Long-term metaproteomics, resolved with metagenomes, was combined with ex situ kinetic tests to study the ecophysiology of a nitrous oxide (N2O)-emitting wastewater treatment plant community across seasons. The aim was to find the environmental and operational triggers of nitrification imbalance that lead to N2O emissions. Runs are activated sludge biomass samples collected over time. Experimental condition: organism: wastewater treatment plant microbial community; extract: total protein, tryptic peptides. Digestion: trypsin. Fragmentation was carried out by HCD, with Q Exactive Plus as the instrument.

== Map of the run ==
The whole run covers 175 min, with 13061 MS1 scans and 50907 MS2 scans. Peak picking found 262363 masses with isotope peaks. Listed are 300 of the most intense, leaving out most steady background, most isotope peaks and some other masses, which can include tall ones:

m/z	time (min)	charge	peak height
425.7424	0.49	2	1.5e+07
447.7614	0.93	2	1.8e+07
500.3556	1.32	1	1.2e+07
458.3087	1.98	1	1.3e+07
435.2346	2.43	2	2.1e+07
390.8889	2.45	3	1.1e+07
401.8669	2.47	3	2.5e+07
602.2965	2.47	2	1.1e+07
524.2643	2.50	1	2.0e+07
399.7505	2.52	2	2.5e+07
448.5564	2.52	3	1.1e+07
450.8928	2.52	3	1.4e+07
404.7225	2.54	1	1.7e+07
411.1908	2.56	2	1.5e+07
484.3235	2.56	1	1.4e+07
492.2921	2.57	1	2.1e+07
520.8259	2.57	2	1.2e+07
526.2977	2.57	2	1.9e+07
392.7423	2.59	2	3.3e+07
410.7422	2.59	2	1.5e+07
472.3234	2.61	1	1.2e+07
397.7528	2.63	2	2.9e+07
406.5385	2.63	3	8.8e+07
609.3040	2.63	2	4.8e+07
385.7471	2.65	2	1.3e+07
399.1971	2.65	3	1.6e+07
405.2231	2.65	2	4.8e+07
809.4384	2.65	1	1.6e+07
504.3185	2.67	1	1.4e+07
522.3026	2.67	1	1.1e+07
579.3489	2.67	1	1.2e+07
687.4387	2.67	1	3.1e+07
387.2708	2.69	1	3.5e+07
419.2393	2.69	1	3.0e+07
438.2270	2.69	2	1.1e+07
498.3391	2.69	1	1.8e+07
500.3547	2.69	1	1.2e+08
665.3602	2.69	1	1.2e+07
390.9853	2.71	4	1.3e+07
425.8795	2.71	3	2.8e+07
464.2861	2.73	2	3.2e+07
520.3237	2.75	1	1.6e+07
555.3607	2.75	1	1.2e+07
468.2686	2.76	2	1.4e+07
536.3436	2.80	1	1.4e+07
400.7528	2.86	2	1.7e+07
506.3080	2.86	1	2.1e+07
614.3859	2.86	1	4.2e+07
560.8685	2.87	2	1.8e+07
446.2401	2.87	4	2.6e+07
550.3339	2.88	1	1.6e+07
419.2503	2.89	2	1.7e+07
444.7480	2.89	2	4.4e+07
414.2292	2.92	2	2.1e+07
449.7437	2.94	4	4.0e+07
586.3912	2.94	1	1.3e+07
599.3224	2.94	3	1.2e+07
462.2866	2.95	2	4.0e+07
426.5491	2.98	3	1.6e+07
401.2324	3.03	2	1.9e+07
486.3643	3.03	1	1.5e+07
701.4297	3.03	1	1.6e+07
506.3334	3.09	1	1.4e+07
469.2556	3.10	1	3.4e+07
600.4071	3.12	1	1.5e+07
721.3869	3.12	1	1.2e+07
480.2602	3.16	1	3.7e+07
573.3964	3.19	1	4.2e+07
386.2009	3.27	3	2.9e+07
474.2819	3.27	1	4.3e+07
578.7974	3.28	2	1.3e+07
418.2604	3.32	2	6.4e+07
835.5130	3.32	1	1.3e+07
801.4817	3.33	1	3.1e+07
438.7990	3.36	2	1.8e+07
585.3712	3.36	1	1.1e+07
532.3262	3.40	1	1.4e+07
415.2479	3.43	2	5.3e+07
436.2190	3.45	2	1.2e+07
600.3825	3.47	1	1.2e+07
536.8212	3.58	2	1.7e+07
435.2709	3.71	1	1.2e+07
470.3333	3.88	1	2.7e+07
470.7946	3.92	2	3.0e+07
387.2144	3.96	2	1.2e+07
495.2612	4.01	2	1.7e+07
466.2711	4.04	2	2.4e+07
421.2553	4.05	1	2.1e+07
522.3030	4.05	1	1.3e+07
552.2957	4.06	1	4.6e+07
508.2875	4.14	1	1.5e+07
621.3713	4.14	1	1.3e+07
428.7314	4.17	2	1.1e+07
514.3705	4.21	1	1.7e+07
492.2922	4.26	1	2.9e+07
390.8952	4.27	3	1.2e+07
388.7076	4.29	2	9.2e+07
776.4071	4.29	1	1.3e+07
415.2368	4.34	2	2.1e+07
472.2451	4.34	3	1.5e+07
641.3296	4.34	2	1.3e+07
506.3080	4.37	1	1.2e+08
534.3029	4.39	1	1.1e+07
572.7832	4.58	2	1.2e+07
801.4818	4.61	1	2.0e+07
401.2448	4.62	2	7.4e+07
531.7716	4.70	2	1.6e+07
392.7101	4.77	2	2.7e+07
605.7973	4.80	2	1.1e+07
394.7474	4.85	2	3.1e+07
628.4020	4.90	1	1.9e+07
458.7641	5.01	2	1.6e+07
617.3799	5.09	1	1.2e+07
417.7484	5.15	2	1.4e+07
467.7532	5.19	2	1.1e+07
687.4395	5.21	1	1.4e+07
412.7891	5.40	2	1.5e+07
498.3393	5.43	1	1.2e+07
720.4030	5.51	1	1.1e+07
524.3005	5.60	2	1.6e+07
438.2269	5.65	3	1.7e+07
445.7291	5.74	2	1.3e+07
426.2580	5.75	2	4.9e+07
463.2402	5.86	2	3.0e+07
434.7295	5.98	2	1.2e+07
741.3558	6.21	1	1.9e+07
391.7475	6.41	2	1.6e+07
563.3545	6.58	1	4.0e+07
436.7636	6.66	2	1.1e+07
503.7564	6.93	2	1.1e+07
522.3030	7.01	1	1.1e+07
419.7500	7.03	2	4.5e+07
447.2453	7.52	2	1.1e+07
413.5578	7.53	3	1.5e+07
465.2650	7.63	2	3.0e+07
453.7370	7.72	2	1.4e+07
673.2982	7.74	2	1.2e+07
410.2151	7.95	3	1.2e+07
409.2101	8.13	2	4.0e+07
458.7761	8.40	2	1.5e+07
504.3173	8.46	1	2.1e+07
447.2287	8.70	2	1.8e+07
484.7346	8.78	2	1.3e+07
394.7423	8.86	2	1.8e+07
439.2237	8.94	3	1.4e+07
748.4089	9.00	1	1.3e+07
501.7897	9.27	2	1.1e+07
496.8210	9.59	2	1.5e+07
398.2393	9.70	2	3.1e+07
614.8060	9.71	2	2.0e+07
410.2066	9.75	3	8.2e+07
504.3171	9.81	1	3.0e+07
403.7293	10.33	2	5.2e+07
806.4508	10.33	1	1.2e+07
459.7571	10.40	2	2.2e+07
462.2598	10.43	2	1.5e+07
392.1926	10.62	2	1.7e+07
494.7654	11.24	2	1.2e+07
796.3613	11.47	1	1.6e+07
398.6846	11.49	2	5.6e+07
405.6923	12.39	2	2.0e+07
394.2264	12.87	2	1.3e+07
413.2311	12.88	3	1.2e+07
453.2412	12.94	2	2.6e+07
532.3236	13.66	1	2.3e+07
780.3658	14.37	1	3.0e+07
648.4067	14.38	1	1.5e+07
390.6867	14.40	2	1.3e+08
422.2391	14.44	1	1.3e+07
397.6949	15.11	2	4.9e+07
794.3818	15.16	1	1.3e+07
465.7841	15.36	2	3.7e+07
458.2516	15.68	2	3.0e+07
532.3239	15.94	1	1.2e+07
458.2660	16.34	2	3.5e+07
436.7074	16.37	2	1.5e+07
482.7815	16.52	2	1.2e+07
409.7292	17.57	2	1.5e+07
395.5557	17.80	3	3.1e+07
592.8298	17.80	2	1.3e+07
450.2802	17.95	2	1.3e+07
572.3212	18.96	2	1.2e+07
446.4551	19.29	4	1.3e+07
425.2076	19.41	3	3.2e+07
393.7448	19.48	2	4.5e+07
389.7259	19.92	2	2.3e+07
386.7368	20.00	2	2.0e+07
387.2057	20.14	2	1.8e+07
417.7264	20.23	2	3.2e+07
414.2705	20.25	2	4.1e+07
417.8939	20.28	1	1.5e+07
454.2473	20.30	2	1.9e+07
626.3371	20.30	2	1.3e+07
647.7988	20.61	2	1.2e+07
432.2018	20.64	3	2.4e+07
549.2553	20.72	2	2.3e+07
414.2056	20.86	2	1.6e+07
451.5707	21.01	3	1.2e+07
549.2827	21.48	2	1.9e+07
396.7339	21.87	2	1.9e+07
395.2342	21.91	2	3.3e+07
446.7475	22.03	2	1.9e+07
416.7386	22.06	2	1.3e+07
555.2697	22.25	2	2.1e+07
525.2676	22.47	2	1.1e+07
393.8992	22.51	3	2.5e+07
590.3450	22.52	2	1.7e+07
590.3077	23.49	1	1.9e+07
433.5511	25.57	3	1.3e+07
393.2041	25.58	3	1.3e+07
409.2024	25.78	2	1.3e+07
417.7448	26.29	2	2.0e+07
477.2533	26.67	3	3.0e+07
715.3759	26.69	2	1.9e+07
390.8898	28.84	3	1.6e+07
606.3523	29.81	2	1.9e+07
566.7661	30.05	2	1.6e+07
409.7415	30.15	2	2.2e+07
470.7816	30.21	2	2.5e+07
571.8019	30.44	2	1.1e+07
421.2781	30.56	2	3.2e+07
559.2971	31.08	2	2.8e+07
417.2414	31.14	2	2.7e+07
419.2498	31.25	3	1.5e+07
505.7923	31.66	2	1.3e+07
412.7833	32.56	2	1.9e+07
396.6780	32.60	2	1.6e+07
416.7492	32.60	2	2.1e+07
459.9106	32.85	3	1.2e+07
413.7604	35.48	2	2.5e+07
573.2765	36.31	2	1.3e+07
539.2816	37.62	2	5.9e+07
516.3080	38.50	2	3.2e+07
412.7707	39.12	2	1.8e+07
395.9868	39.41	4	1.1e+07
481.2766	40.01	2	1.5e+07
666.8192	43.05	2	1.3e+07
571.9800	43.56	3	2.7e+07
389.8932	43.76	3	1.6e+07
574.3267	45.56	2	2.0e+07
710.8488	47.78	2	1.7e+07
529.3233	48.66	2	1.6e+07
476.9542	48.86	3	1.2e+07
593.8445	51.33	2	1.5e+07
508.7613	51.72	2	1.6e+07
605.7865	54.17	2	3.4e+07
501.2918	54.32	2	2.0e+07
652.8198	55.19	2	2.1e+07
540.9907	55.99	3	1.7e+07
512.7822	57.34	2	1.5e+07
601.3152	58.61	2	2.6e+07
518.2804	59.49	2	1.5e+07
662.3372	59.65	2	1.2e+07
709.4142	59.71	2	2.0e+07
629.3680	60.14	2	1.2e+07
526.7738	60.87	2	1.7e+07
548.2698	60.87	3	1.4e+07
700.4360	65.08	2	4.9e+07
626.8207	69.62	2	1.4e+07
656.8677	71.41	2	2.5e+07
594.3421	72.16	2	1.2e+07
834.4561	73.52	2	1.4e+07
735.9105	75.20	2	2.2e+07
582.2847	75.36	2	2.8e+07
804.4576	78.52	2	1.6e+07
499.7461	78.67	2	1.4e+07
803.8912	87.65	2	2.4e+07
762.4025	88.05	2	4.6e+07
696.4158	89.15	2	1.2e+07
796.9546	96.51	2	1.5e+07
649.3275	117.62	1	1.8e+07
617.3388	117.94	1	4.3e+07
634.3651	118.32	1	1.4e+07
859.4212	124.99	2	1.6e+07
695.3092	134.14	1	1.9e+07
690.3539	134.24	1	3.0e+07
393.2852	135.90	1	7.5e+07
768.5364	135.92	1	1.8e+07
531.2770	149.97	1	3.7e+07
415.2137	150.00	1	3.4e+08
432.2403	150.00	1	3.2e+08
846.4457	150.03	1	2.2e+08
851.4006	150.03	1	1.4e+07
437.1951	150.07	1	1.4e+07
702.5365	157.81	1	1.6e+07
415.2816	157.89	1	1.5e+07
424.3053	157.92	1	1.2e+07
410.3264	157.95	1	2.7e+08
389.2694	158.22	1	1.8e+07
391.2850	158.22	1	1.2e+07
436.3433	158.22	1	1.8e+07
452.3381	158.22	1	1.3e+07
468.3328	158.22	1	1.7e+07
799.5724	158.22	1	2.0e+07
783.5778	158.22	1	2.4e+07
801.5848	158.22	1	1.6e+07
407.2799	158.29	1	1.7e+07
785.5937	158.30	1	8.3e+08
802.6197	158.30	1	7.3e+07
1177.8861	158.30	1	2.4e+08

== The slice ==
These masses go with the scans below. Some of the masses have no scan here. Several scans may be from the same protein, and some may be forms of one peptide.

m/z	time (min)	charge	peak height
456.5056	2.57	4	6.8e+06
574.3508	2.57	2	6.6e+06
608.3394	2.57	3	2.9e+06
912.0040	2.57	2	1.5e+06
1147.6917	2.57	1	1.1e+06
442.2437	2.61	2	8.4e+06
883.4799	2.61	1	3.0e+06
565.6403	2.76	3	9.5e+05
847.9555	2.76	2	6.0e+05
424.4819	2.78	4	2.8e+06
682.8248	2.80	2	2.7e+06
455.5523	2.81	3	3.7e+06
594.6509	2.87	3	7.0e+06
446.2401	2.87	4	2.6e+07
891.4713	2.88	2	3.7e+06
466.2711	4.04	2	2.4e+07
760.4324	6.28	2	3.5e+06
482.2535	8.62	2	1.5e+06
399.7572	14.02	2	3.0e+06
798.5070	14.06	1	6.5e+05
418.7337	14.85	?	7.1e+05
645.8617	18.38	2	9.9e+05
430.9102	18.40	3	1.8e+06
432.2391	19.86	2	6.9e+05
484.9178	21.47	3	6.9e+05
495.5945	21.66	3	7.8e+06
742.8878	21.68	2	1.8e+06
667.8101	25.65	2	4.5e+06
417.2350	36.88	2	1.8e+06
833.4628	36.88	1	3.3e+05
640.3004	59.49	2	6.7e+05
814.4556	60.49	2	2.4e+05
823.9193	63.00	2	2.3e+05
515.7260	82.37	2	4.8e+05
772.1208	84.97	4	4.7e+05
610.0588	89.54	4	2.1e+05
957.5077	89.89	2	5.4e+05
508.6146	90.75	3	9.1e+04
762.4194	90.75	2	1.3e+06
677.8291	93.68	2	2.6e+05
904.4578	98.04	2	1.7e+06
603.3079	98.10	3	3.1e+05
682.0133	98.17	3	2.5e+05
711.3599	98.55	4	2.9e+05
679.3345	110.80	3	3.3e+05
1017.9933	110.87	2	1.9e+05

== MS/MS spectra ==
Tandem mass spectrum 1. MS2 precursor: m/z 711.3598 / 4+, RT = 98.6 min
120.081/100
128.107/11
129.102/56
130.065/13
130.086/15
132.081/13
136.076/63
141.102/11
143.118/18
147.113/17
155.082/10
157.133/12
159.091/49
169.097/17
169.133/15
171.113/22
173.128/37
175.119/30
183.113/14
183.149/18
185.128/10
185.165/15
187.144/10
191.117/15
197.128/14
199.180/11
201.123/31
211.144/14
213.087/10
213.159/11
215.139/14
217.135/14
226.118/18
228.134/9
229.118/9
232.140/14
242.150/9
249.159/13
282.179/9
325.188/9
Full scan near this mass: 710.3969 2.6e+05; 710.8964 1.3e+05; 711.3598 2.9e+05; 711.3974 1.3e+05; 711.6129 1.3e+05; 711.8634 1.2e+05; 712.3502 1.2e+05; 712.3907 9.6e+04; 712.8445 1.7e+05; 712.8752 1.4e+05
Matched peaks: nothing assigned
Suggested sequence: no reliable match

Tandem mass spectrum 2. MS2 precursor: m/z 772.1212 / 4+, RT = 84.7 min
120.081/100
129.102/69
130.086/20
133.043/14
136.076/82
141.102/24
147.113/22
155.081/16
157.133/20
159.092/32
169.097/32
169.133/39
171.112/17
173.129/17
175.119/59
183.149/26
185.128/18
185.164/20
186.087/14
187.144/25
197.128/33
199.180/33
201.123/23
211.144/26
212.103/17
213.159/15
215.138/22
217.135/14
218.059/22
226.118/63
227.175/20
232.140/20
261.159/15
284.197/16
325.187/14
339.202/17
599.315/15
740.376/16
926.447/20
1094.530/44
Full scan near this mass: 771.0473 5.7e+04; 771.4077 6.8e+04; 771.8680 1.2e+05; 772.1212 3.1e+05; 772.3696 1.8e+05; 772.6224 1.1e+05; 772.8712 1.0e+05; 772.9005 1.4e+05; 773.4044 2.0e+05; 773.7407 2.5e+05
Matched peaks:
  175.119 y1 +R
  232.140 y2 +G
  740.376 y7
  926.447 y9 +GE
  1094.530 y11 +PA
  197.128 b2 +VP
  325.187 b3 +Q
  169.133 a2
  226.118 int PAG
  339.202 int PQI
  133.043 Imm-C(cam)
Suggested sequence: VPQITPDHIDDLIMGC[+57.0215]GQPAGESGHNIGR isolated at M+1, 90%

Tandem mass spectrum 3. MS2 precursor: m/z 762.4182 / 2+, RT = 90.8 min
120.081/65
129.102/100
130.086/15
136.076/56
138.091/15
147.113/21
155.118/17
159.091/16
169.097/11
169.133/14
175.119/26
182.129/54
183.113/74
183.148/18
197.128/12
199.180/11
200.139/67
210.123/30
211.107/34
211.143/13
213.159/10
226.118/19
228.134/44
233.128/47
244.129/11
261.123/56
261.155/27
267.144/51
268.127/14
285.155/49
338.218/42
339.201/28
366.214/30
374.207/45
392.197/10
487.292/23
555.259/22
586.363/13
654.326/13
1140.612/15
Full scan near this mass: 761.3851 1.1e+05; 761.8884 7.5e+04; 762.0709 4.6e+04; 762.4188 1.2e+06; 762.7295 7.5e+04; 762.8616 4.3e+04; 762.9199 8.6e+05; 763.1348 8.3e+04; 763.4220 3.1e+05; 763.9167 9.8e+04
Matched peaks:
  147.113 y1 +K
  261.155 y2 +N
  392.197 y3 +M
  555.259 y4 +Y
  654.326 y5 +V
  1140.612 y9
  228.134 b2 +QV
  285.155 b3 +G
  129.102 y1-18
  130.086 y1-17
  244.129 y2-17
  210.123 b2-18
  211.107 b2-17
  267.144 b3-18
  268.127 b3-17
  366.214 b4-18
  200.139 a2
  169.133 int VP-28
  197.128 int VP
  213.159 int IV
  233.128 int PY-28
  261.123 int PY
  374.207 int PYI
  487.292 int PYII
  586.363 int PYIIV
  136.076 Imm-Y
Suggested sequence: QVGVPYIIVYMNK, 99%

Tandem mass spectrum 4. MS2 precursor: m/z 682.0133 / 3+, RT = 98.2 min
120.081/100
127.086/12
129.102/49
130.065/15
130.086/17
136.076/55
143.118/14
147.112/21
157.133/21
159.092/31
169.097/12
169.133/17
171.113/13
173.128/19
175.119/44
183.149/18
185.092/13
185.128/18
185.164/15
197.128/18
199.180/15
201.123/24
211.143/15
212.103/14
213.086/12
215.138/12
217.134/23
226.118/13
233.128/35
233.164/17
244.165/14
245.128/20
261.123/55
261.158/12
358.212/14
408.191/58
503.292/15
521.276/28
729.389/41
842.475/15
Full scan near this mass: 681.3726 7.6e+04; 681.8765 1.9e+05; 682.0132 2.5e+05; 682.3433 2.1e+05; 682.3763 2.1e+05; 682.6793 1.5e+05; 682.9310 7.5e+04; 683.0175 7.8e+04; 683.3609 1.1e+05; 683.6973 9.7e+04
Matched peaks: nothing assigned
Suggested sequence: unknown

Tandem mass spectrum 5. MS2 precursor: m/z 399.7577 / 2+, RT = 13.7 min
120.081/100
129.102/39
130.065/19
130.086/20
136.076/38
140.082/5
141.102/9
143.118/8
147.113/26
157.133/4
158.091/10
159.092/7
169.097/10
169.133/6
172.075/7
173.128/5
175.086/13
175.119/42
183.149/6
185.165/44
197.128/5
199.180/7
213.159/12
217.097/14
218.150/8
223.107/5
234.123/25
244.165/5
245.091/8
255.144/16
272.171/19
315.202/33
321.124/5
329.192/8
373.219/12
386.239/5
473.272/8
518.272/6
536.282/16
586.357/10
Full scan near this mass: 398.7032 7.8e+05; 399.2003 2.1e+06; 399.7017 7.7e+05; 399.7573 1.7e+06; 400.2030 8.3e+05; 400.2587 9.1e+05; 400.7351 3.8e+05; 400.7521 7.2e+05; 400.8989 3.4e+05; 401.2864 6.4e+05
Matched peaks:
  147.113 y1 +K
  218.150 y2 +A
  315.202 y3 +P
  386.239 y4 +A
  473.272 y5 +S
  586.357 y6 +I
  213.159 b2 +VI
  129.102 y1-18
  130.086 y1-17
  185.165 a2
Suggested sequence: VIISAPAK, 90%

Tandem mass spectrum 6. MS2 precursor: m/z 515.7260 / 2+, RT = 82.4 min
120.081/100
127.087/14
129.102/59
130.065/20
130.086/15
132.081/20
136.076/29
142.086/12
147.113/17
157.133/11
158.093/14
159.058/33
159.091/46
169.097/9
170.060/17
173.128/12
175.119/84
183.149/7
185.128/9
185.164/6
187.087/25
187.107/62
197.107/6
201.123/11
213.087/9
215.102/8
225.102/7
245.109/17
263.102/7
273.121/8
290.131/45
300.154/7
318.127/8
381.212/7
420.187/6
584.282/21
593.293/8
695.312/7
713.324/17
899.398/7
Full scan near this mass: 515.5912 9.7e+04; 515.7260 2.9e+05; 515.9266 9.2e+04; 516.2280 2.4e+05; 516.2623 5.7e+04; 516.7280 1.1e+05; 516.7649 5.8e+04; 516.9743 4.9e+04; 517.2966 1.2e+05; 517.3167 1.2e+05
Matched peaks:
  175.119 y1 +R
  584.282 y4 +FFD
  713.324 y5 +E
  899.398 y6 +W
  318.127 b2 +MW
  158.093 y1-17
  273.121 y2-17
  420.187 y3-17
  695.312 y5-18
  290.131 a2
  263.102 int FD
  120.081 Imm-F
  159.091 Imm-W
Suggested sequence: MWEFFDR, 80%; else anything else, 20%

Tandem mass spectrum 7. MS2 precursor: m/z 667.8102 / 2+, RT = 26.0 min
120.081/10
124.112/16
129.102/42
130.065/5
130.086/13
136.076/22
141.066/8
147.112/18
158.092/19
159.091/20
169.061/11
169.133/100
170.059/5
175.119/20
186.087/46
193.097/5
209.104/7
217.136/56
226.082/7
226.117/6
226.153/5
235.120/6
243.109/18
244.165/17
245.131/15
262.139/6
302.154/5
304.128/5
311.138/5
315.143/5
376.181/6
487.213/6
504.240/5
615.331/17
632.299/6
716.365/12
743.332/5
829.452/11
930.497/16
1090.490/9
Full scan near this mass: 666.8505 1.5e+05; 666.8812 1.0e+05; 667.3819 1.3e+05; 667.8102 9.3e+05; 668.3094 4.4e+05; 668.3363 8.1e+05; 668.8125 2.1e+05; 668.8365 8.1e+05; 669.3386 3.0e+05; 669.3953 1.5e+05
Matched peaks:
  147.112 y1 +K
  262.139 y2 +D
  376.181 y3 +N
  504.240 y4 +Q
  632.299 y5 +Q
  1090.490 y9
  245.131 b2 +IM
  302.154 b3 +G
  129.102 y1-18
  130.086 y1-17
  487.213 y4-17
  743.332 y6-17
  217.136 a2
  159.091 Imm-W
Suggested sequence: IMGSWQQQNDK, 99%

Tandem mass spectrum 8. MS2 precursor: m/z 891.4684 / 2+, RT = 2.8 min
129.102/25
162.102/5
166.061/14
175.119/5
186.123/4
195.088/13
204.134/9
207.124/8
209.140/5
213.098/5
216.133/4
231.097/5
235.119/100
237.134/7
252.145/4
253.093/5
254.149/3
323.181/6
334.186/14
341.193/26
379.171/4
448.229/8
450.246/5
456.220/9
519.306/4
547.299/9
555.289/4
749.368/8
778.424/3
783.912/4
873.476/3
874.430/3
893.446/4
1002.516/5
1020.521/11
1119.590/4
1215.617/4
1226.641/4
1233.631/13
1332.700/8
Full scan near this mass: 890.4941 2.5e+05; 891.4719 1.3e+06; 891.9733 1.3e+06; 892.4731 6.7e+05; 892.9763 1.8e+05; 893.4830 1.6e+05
Matched peaks:
  204.134 y2 +GK
  341.193 y3 +H
  456.220 y4 +D
  555.289 y5 +V
  749.368 y7 +GH
  1020.521 y10 +GTI
  1119.590 y11 +V
  1233.631 y12 +N
  1332.700 y13 +V
  783.912 y15^2 +PH
  216.133 b2 +SK
  450.246 b4 +PH
  129.102 y1-18
  186.123 y2-18
  323.181 y3-18
  1002.516 y10-18
  1215.617 y12-18
  334.186 int PHV
  448.229 int PHVN
  547.299 int PHVNV
Suggested sequence: SKPHVNVGTIGHVDHGK, 90%

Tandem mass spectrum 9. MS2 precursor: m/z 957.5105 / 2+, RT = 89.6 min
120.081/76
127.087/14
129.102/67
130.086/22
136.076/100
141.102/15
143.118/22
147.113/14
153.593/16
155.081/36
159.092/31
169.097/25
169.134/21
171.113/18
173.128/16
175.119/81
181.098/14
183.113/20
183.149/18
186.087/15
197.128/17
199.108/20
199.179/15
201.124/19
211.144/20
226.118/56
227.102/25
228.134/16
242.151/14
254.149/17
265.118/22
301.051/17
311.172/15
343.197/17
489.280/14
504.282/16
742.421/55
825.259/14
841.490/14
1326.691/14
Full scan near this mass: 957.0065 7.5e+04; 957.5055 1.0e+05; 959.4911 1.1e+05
Matched peaks:
  175.119 y1 +R
  489.280 y4 +TVN
  742.421 y7 +PGV
  841.490 y8 +V
  1326.691 y12
  343.197 b4
  155.081 b2-18
  226.118 b3-18
  254.149 int VPG
  159.092 Imm-W
Suggested sequence: ATAVLMGWNQVPGVTVNR isolated at M+1, 90%

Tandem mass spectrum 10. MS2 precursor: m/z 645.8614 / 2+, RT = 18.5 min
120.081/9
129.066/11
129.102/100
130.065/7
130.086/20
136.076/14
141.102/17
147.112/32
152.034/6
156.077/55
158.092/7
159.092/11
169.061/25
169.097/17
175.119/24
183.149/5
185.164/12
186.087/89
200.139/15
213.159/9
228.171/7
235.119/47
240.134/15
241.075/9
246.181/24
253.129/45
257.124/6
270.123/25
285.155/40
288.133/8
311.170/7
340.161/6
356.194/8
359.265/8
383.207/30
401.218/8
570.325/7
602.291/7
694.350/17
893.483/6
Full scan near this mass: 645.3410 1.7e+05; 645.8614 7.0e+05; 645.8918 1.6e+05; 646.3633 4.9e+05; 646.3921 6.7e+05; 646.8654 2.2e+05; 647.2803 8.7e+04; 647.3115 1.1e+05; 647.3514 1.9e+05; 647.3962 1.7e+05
Matched peaks:
  156.077 y1 +H
  253.129 y2 +P
  340.161 y3 +S
  694.350 y7
  893.483 y9 +AK
  186.087 b2 +GQ
  285.155 b3 +V
  235.119 y2-18
  169.061 b2-17
  158.092 a2
Suggested sequence: GQVLAKPGSISPH, 99%

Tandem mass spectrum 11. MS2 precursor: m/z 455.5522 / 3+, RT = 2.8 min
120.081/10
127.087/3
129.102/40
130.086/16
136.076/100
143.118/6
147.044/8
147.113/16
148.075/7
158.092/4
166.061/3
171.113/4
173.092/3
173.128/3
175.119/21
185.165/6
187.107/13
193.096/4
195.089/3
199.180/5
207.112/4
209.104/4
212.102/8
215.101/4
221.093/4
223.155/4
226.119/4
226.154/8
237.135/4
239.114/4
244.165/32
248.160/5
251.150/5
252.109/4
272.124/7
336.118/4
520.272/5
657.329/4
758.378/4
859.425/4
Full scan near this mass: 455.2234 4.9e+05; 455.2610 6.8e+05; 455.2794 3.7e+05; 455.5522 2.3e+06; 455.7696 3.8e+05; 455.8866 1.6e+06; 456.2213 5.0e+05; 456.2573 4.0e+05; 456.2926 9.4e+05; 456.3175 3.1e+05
Matched peaks:
  147.113 y1 +K
  248.160 y2 +T
  520.272 y5 +NSA
  657.329 y6 +H
  758.378 y7 +T
  859.425 y8 +T
  221.093 b2 +YG
  336.118 b3 +D
  129.102 y1-18
  130.086 y1-17
  193.096 a2
  143.118 int VA-28
  171.113 int VA
  173.092 int AT
  187.107 int DV-28
  215.101 int DV
  239.114 int TH
  252.109 int HN
  272.124 int GDV
  136.076 Imm-Y
Suggested sequence: YGDVATTHNSATK, 99%

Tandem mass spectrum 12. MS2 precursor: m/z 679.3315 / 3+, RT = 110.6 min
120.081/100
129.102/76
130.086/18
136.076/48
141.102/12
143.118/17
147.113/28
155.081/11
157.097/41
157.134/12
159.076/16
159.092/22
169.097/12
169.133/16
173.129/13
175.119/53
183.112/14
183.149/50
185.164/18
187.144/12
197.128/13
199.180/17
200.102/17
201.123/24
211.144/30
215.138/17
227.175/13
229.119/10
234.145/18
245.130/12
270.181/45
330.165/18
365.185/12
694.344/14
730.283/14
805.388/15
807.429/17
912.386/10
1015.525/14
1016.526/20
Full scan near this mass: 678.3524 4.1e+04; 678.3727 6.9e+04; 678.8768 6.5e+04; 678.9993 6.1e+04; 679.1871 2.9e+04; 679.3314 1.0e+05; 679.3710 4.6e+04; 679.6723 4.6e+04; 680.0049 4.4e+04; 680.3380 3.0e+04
Matched peaks:
  147.113 y1 +K
  234.145 y2 +S
  365.185 y3 +M
  694.344 y6 +TDL
  807.429 y7 +L
  730.283 b6
  129.102 y1-18
  130.086 y1-17
  912.386 b8-18
Suggested sequence: DMRPDDLSAQVLTDLMSK isolated at M+1, 85%; else anything else, 15%

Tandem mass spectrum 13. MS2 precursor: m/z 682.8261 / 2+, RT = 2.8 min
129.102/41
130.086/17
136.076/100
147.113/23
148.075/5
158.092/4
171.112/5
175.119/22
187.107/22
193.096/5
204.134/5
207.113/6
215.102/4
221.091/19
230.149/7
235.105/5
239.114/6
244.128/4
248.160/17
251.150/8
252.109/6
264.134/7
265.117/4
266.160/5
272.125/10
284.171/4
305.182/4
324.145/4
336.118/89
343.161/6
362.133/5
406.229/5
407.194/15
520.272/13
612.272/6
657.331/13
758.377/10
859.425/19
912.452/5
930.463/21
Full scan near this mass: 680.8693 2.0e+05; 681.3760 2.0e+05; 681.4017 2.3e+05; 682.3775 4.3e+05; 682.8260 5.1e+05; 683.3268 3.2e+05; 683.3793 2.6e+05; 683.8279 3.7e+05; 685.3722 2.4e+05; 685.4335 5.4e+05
The same neutral mass as scan 11, in a different charge state and at about the same time. The peaks in common include that scan's b2, b3, y1, y2, y5, y6, y7 and y8.
Matched peaks:
  147.113 y1 +K
  248.160 y2 +T
  406.229 y4 +SA
  520.272 y5 +N
  657.331 y6 +H
  758.377 y7 +T
  859.425 y8 +T
  930.463 y9 +A
  221.091 b2 +YG
  336.118 b3 +D
  129.102 y1-18
  130.086 y1-17
  230.149 y2-18
  912.452 y9-18
  193.096 a2
  171.112 int VA
  187.107 int DV-28
  215.102 int DV
  239.114 int TH
  252.109 int HN
  272.125 int GDV
  343.161 int GDVA
  136.076 Imm-Y
Suggested sequence: YGDVATTHNSATK, 99%

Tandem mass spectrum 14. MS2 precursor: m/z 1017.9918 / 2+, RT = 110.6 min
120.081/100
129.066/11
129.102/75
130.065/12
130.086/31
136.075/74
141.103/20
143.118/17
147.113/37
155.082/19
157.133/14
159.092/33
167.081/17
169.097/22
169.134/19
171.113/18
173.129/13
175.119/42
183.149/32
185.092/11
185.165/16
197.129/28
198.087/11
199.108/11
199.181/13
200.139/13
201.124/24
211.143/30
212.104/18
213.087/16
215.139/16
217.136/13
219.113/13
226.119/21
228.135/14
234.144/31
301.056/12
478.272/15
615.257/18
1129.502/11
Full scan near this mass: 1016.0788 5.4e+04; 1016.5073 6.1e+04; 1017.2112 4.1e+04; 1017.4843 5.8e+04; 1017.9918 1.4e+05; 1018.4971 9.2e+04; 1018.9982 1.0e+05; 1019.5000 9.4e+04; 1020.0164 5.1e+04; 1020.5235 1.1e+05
Matched peaks:
  147.113 y1 +K
  234.144 y2 +S
  478.272 y4 +LM
  615.257 b5
  1129.502 b10
  129.102 y1-18
  130.086 y1-17
Suggested sequence: DMRPDDLSAQVLTDLMSK, 80%; else anything else, 20%

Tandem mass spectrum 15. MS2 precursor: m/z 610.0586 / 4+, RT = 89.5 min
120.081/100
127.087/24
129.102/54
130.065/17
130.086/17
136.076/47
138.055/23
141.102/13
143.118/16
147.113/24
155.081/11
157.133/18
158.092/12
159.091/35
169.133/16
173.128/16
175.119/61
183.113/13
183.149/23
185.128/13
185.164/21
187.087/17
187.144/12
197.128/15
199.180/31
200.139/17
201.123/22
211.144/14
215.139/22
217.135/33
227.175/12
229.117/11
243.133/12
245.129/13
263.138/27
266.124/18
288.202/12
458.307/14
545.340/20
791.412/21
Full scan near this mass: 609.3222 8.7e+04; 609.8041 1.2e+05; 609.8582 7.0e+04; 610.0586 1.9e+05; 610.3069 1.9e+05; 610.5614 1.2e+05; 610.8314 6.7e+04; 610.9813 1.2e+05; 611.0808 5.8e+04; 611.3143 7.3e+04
Matched peaks:
  175.119 y1 +R
  288.202 y2 +L
  458.307 y4 +GL
  545.340 y5 +S
  791.412 y7 +DM
  266.124 b2 +HQ
  158.092 y1-17
  120.081 Imm-F
Suggested sequence: HQAIVGNIGHFDNEIDMSGLLR isolated at M+1, 85%; else anything else, 15%

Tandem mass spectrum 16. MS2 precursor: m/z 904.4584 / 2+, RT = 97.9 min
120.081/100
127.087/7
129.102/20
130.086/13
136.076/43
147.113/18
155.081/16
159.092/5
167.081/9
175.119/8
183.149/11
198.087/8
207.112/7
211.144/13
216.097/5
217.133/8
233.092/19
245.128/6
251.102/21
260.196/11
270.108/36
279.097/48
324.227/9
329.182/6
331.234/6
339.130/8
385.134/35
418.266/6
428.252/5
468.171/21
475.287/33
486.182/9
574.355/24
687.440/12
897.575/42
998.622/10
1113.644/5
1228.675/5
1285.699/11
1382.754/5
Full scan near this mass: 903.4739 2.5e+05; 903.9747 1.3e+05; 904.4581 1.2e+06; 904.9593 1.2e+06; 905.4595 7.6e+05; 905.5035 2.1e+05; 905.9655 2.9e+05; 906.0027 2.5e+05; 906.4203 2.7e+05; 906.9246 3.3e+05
Matched peaks:
  147.113 y1 +K
  260.196 y2 +L
  331.234 y3 +A
  418.266 y4 +S
  475.287 y5 +G
  574.355 y6 +V
  687.440 y7 +I
  897.575 y9 +PI
  998.622 y10 +T
  1113.644 y11 +D
  1228.675 y12 +D
  1285.699 y13 +G
  1382.754 y14 +P
  279.097 b2 +YD
  129.102 y1-18
  130.086 y1-17
  251.102 a2
  127.087 int PG-28
  155.081 int PG
  183.149 int PI-28
  198.087 int GSA-18
  211.144 int PI
  216.097 int GSA
  217.133 int FP-28
  245.128 int FP
  270.108 int PGD
  324.227 int PII
  329.182 int GSAL
  385.134 int PGDD
  486.182 int PGDDT
  120.081 Imm-F
  136.076 Imm-Y
Suggested sequence: YDFPGDDTPIIVGSALK, 99%

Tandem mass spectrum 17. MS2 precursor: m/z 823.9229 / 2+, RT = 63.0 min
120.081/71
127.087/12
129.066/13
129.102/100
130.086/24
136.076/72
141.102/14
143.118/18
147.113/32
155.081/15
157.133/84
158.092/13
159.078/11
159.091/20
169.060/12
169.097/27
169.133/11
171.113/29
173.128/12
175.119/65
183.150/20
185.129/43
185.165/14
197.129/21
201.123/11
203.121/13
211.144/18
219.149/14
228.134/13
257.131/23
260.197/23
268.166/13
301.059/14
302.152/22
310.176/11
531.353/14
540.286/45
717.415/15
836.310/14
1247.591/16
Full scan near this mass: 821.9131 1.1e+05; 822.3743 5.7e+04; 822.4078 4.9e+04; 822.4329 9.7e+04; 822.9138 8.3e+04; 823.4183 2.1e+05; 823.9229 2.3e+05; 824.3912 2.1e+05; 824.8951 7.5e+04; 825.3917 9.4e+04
Matched peaks:
  147.113 y1 +K
  260.197 y2 +L
  531.353 y5 +ASI
  717.415 y7 +GE
  185.129 b2 +AL
  129.102 y1-18
  130.086 y1-17
  157.133 a2
Suggested sequence: ALEGDQSDIGEASILK isolated at M+1, 85%; else anything else, 15%

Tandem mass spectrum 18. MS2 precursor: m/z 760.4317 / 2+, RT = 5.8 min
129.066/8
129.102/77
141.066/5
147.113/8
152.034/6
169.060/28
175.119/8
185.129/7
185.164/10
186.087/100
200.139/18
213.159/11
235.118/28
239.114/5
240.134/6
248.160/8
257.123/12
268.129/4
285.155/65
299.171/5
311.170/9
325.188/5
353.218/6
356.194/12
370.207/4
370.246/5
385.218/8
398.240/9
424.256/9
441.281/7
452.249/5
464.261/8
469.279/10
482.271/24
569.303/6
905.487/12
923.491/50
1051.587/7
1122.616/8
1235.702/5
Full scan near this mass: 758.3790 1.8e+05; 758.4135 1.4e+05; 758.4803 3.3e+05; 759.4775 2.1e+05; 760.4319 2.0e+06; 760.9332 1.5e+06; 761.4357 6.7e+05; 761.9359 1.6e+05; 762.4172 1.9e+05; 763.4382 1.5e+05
Compared with scan 10, this peptide measures about 229.14 Da heavier. Recurring here: that scan's b2 and b3. Shifted by that mass: scan 10's y1 to 385.218 (y3 here), y2 to 482.271 (y4 here), y3 to 569.303 (y5 here), y7 to 923.491 (y9 here), y9 to 1122.616 (y11 here).
Matched peaks:
  147.113 y1 +K
  248.160 y2 +T
  385.218 y3 +H
  482.271 y4 +P
  569.303 y5 +S
  923.491 y9
  1051.587 y10 +K
  1122.616 y11 +A
  1235.702 y12 +L
  186.087 b2 +GQ
  285.155 b3 +V
  398.240 b4 +L
  469.279 b5 +A
  129.102 y1-18
  464.261 y4-18
  905.487 y9-18
  169.060 b2-17
  268.129 b3-17
  452.249 b5-17
  370.246 a4
  441.281 a5
  185.129 int LA
  185.164 int VL-28
  200.139 int AK
  213.159 int VL
  235.118 int PH
  239.114 int HT
  370.207 int KPGS
Suggested sequence: GQVLAKPGSISPHTK, 99%

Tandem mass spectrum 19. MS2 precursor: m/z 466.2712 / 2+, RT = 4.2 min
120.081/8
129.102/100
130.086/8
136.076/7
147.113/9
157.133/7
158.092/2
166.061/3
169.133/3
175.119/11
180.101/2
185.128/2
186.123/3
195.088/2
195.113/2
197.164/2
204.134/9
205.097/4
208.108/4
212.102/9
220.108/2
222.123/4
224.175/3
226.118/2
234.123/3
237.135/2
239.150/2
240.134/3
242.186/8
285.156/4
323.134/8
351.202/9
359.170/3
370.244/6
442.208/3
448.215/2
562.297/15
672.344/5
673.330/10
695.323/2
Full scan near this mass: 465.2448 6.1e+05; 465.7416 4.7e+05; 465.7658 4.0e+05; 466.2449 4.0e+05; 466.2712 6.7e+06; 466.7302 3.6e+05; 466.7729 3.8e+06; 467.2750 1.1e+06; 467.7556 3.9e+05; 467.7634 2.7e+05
Matched peaks:
  147.113 y1 +K
  204.134 y2 +G
  351.202 y3 +F
  562.297 y5 +PN
  242.186 b2 +IK
  370.244 b3 +Q
  129.102 y1-18
  130.086 y1-17
  186.123 y2-18
  448.215 y4-17
  673.330 y6-17
  224.175 b2-18
  359.170 int PNF
  120.081 Imm-F
Suggested sequence: IKQPNFGK, 80%; else anything else, 20%

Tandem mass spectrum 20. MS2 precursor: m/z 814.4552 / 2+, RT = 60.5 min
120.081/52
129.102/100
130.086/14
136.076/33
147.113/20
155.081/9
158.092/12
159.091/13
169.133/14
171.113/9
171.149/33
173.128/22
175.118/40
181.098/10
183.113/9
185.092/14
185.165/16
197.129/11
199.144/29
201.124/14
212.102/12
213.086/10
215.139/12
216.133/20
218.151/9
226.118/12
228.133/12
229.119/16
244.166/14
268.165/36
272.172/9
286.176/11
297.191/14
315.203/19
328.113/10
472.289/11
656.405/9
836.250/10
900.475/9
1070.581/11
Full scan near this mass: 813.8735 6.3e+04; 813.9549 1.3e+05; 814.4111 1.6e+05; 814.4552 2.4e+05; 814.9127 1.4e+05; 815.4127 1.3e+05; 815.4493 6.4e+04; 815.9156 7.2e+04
Matched peaks:
  175.118 y1 +R
  472.289 y4 +PSL
  900.475 y8
  1070.581 y10 +VA
  216.133 b2 +SK
  315.203 b3 +V
  158.092 y1-17
  297.191 b3-18
Suggested sequence: SKVEIVADEIAPSLR isolated at M+1, 98%

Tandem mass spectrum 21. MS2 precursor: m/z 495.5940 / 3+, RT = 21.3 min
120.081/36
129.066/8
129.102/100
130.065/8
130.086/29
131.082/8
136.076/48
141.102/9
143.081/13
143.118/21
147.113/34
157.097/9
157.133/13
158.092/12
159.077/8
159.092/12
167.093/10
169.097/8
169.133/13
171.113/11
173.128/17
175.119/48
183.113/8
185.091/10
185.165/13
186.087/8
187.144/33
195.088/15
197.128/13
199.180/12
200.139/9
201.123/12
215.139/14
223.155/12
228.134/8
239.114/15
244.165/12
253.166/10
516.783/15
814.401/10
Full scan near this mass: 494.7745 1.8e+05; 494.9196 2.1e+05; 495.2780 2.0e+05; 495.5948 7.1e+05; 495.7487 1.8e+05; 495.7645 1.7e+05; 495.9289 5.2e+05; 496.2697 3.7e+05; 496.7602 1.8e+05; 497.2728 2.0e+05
Matched peaks:
  147.113 y1 +K
  814.401 y8
  143.081 b2 +AA
  129.102 y1-18
  130.086 y1-17
  200.139 y2-18
  201.123 y2-17
  239.114 b4-18
Suggested sequence: AAGGITTVASVDHSAK, 60%; else anything else, 40%

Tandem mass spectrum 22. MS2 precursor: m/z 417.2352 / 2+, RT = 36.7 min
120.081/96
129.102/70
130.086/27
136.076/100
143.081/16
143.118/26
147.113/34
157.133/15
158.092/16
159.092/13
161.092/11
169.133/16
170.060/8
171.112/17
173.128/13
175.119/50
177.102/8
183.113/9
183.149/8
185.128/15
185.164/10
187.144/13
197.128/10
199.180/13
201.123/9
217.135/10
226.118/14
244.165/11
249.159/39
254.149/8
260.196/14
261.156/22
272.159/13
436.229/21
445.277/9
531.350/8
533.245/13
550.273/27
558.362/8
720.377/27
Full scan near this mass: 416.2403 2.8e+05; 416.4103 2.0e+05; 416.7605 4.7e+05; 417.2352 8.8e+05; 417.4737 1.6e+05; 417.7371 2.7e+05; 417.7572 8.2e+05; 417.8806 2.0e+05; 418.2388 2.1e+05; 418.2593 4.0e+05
Matched peaks:
  175.119 y1 +R
  436.229 y4 +GFG
  550.273 y5 +N
  720.377 y7 +GI
  171.112 b2 +IG
  158.092 y1-17
  533.245 y5-17
  143.118 a2
  120.081 Imm-F
Suggested sequence: IGINGFGR, 98%

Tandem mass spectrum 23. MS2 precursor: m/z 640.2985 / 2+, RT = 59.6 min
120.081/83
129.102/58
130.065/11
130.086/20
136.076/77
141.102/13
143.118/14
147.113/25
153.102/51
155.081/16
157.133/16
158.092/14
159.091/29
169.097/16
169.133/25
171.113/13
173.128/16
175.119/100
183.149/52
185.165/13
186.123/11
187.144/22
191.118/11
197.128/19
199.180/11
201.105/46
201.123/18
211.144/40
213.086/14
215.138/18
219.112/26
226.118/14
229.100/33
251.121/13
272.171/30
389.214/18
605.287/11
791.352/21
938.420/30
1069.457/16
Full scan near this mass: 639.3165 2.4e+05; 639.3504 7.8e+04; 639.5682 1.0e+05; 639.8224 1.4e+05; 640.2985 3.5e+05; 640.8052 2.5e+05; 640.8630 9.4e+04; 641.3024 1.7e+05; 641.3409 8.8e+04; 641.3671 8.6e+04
Matched peaks:
  175.119 y1 +R
  389.214 y3 +VD
  605.287 y5 +TD
  791.352 y7 +GE
  938.420 y8 +F
  1069.457 y9 +M
  211.144 b2 +LP
  158.092 y1-17
  183.149 a2
  120.081 Imm-F
Suggested sequence: LPMFGETDVDR, 80%; else anything else, 20%

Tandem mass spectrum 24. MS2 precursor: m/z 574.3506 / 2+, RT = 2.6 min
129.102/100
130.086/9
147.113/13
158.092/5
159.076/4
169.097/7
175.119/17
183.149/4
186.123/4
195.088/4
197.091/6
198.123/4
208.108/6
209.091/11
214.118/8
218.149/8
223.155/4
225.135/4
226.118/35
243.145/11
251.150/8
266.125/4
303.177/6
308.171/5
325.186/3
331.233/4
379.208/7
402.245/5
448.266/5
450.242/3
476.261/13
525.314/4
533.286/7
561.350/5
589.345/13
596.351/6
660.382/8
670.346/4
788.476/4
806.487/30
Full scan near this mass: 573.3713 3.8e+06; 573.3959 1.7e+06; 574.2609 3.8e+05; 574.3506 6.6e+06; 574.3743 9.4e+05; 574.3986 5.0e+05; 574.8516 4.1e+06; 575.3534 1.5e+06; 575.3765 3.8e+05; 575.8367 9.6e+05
Matched peaks:
  147.113 y1 +K
  218.149 y2 +A
  331.233 y3 +L
  525.314 y5 +GH
  596.351 y6 +A
  806.487 y8 +PL
  214.118 b2 +VN
  129.102 y1-18
  130.086 y1-17
  197.091 b2-17
  325.186 b3-17
  186.123 a2
  266.125 int AGH
  308.171 int GHL
  379.208 int LAGH
  476.261 int PLAGH
  589.345 int PLAGHL
Suggested sequence: VNKPLAGHLAK, 99%

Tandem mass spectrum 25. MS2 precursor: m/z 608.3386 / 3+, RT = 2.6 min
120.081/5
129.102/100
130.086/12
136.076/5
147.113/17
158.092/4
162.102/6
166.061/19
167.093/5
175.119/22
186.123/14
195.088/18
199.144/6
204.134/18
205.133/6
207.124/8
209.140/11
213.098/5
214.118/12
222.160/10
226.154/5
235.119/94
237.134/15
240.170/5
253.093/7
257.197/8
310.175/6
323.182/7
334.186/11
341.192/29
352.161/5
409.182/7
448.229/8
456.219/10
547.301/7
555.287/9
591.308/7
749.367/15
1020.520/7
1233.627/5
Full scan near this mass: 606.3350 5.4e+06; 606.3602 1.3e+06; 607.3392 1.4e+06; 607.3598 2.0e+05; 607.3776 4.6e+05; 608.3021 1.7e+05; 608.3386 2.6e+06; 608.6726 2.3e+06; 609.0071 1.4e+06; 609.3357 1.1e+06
Matched peaks:
  147.113 y1 +K
  204.134 y2 +G
  341.192 y3 +H
  456.219 y4 +D
  555.287 y5 +V
  749.367 y7 +GH
  1020.520 y10 +GTI
  1233.627 y12 +NV
  129.102 y1-18
  130.086 y1-17
  186.123 y2-18
  323.182 y3-18
  352.161 int HVD
  409.182 int GHVD
Suggested sequence: LKPHINVGTIGHVDHGK isolated at M+1, 95%

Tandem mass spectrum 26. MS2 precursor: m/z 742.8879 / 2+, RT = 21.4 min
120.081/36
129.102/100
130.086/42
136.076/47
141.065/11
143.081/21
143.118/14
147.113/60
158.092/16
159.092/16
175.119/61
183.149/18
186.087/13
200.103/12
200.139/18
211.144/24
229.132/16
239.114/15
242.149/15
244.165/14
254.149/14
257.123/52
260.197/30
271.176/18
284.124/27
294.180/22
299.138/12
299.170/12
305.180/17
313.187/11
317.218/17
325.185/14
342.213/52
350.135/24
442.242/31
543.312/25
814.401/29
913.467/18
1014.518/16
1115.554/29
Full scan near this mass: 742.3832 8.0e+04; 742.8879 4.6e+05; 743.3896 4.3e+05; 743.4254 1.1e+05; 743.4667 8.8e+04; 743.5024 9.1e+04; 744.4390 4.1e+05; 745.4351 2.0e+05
Matched peaks:
  147.113 y1 +K
  305.180 y3 +SA
  442.242 y4 +H
  814.401 y8
  913.467 y9 +V
  1014.518 y10 +T
  1115.554 y11 +T
  143.081 b2 +AA
  200.103 b3 +G
  257.123 b4 +G
  129.102 y1-18
  130.086 y1-17
  200.139 y2-18
  239.114 b4-18
  186.087 int AGG
  299.170 int AGGI
Suggested sequence: AAGGITTVASVDHSAK, 99%

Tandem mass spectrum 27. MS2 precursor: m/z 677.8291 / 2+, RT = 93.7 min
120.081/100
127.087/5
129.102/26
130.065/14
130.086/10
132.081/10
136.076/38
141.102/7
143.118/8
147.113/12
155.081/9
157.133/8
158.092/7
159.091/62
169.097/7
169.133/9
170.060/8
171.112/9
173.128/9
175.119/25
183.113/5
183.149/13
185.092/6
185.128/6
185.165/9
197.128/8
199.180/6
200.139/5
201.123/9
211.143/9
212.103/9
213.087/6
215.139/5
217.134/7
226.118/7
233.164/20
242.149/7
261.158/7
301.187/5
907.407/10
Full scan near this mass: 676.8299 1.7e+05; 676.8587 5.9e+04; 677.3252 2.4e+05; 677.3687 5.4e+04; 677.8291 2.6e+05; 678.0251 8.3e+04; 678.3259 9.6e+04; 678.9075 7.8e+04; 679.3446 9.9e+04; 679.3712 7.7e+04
Matched peaks:
  175.119 y1 +R
  907.407 y8
  261.158 b2 +FL
  158.092 y1-17
  233.164 a2
  127.087 int PG-28
  155.081 int PG
  120.081 Imm-F
  159.091 Imm-W
Suggested sequence: FLWPGFGENMR isolated at M+1, 30%; else anything else, 70%

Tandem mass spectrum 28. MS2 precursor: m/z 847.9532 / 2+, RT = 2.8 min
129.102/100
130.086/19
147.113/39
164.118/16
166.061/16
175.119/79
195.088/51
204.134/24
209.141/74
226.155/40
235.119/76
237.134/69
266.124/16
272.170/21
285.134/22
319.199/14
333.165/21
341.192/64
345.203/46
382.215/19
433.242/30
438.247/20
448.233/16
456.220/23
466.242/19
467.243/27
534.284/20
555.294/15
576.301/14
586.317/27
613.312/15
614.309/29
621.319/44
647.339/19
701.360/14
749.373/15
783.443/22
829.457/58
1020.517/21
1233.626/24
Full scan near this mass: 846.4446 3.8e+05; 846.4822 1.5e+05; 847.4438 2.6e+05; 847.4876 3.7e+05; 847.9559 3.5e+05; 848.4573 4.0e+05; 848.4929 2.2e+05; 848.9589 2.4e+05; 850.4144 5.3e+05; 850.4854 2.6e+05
Relative to scan 8, the neutral mass is about 87.03 Da lighter. Recurring here: that scan's y2, y3, y4, y5, y7, y10 and y12.
Matched peaks:
  147.113 y1 +K
  204.134 y2 +G
  341.192 y3 +H
  456.220 y4 +D
  555.294 y5 +V
  749.373 y7 +GH
  1020.517 y10 +GTI
  1233.626 y12 +NV
  226.155 b2 +KP
  129.102 y1-18
  130.086 y1-17
  345.203 b3-18
Suggested sequence: KPHVNVGTIGHVDHGK, 99%

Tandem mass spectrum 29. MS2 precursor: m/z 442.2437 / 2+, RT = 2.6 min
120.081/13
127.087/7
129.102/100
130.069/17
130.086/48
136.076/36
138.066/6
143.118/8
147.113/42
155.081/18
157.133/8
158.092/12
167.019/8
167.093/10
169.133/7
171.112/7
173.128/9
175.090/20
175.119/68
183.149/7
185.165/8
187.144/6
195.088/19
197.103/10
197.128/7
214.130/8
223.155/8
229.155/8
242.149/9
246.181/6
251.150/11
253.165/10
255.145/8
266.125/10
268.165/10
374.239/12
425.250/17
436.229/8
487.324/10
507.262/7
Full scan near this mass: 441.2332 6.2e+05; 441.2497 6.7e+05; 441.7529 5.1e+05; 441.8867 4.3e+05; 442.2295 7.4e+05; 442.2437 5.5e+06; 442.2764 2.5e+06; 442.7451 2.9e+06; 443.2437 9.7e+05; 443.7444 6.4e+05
Matched peaks:
  147.113 y1 +K
  246.181 y2 +V
  374.239 y4 +GA
  487.324 y5 +L
  129.102 y1-18
  130.086 y1-17
  229.155 y2-17
  175.090 a2
  242.149 int LGA
  266.125 int AGH
Suggested sequence: MAGHLGAVK, 98%

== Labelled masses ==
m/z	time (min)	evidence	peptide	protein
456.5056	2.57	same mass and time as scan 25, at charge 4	LKPHINVGTIGHVDHGK isolated at M+1	a variant or close relative of Elongation factor Tu (A0A1H9HR21)
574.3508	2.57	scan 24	VNKPLAGHLAK	rplC
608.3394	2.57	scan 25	LKPHINVGTIGHVDHGK isolated at M+1	a variant or close relative of Elongation factor Tu (A0A1H9HR21)
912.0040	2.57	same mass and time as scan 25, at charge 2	LKPHINVGTIGHVDHGK isolated at M+1	a variant or close relative of Elongation factor Tu (A0A1H9HR21)
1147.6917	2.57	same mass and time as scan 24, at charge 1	VNKPLAGHLAK	rplC
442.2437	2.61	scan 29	MAGHLGAVK	rplC
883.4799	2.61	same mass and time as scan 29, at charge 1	MAGHLGAVK	rplC
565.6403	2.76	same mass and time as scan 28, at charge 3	KPHVNVGTIGHVDHGK	Elongation factor Tu (A0A1H9HR21)
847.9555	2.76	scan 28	KPHVNVGTIGHVDHGK	Elongation factor Tu (A0A1H9HR21)
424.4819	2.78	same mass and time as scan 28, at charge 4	KPHVNVGTIGHVDHGK	Elongation factor Tu (A0A1H9HR21)
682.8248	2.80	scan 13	YGDVATTHNSATK	TRL-like protein family (A0ABM8QU16)
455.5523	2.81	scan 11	YGDVATTHNSATK	TRL-like protein family (A0ABM8QU16)
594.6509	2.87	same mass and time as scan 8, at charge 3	SKPHVNVGTIGHVDHGK	Elongation factor Tu (A0A1H9HR21)
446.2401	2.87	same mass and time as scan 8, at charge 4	SKPHVNVGTIGHVDHGK	Elongation factor Tu (A0A1H9HR21)
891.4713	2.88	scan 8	SKPHVNVGTIGHVDHGK	Elongation factor Tu (A0A1H9HR21)
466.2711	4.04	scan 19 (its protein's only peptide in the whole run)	IKQPNFGK (uncertain)	Uncharacterized protein (A0A285BWT1), if the peptide is right (rests on one peptide)
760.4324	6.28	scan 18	GQVLAKPGSISPHTK	Elongation factor Tu (A0A1H9HR21)
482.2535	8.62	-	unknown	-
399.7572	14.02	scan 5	VIISAPAK	gapA
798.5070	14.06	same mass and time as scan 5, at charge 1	VIISAPAK	gapA
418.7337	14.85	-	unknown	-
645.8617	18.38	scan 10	GQVLAKPGSISPH	Elongation factor Tu (A0A1H9HR21)
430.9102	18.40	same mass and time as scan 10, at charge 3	GQVLAKPGSISPH	Elongation factor Tu (A0A1H9HR21)
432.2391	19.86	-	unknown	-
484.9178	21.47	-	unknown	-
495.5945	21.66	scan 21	AAGGITTVASVDHSAK (uncertain)	TRL-like protein family (A0ABM8QU16), if the peptide is right
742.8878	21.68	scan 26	AAGGITTVASVDHSAK	TRL-like protein family (A0ABM8QU16)
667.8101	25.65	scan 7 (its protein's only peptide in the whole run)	IMGSWQQQNDK	Porin domain-containing protein (A0A6A7RSW2) (rests on one peptide)
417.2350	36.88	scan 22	IGINGFGR	gapA
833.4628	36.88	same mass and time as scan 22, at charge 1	IGINGFGR	gapA
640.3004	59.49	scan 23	LPMFGETDVDR (uncertain)	cbbS, if the peptide is right
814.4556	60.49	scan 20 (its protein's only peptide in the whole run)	SKVEIVADEIAPSLR isolated at M+1	Single-stranded DNA-binding protein (R4YWE6) (rests on one peptide)
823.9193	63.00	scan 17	ALEGDQSDIGEASILK isolated at M+1	Elongation factor Tu (A0A1H9HR21)
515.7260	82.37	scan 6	MWEFFDR (uncertain)	rplE, if the peptide is right
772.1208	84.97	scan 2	VPQITPDHIDDLIMGC[+57.0215]GQPAGESGHNIGR isolated at M+1	Thiolase (R4Z5M9)
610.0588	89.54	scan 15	HQAIVGNIGHFDNEIDMSGLLR isolated at M+1	sahH
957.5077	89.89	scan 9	ATAVLMGWNQVPGVTVNR isolated at M+1	Thiolase (R4Z5M9)
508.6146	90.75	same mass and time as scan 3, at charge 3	QVGVPYIIVYMNK	Elongation factor Tu (A0A1H9HR21)
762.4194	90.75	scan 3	QVGVPYIIVYMNK	Elongation factor Tu (A0A1H9HR21)
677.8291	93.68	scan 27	FLWPGFGENMR isolated at M+1 (only a guess)	Phosphoenolpyruvate carboxykinase [GTP] (A0A080LYK5), if the peptide is right
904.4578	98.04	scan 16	YDFPGDDTPIIVGSALK	Elongation factor Tu (A0A1H9HR21)
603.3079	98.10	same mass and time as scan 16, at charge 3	YDFPGDDTPIIVGSALK	Elongation factor Tu (A0A1H9HR21)
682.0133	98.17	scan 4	unknown	-
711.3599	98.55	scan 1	unknown	-
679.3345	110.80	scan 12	DMRPDDLSAQVLTDLMSK isolated at M+1	Thiolase (R4Z5M9)
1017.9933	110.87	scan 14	DMRPDDLSAQVLTDLMSK (uncertain)	Thiolase (R4Z5M9), if the peptide is right

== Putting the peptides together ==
- Scans 2, 9 and 12: 3 peptides of Thiolase (BN381_90096, R4Z5M9, Candidatus Neomicrothrix). These scans cover residues 24-88 of its 400 residues. Scan 14 may belong here too.
- Scans 3, 8, 10, 16, 17, 18, 25 and 28: 8 peptides of Elongation factor Tu (C8R28_10961, A0A1H9HR21, Nitrosomonas ureae) or of its close relatives.
- Scans 5 and 22: 2 peptides of Glyceraldehyde-3-phosphate dehydrogenase (gapA, A0ABM8QCX5, Nitrospira defluvii). These scans cover residues 5-12 and 117-124 of its 335 residues.
- Scans 11, 13 and 26: 2 peptides of TRL-like protein family (NSPZN2_11422, A0ABM8QU16, Nitrospira defluvii). These scans cover residues 40-52 and 77-92 of its 108 residues. Scan 21 may belong here too.
- Scans 24 and 29: 2 peptides of Large ribosomal subunit protein uL3 (rplC, A0A084Y6J1, Candidatus Accumulibacter). These scans cover residues 50-60 and 153-161 of its 203 residues.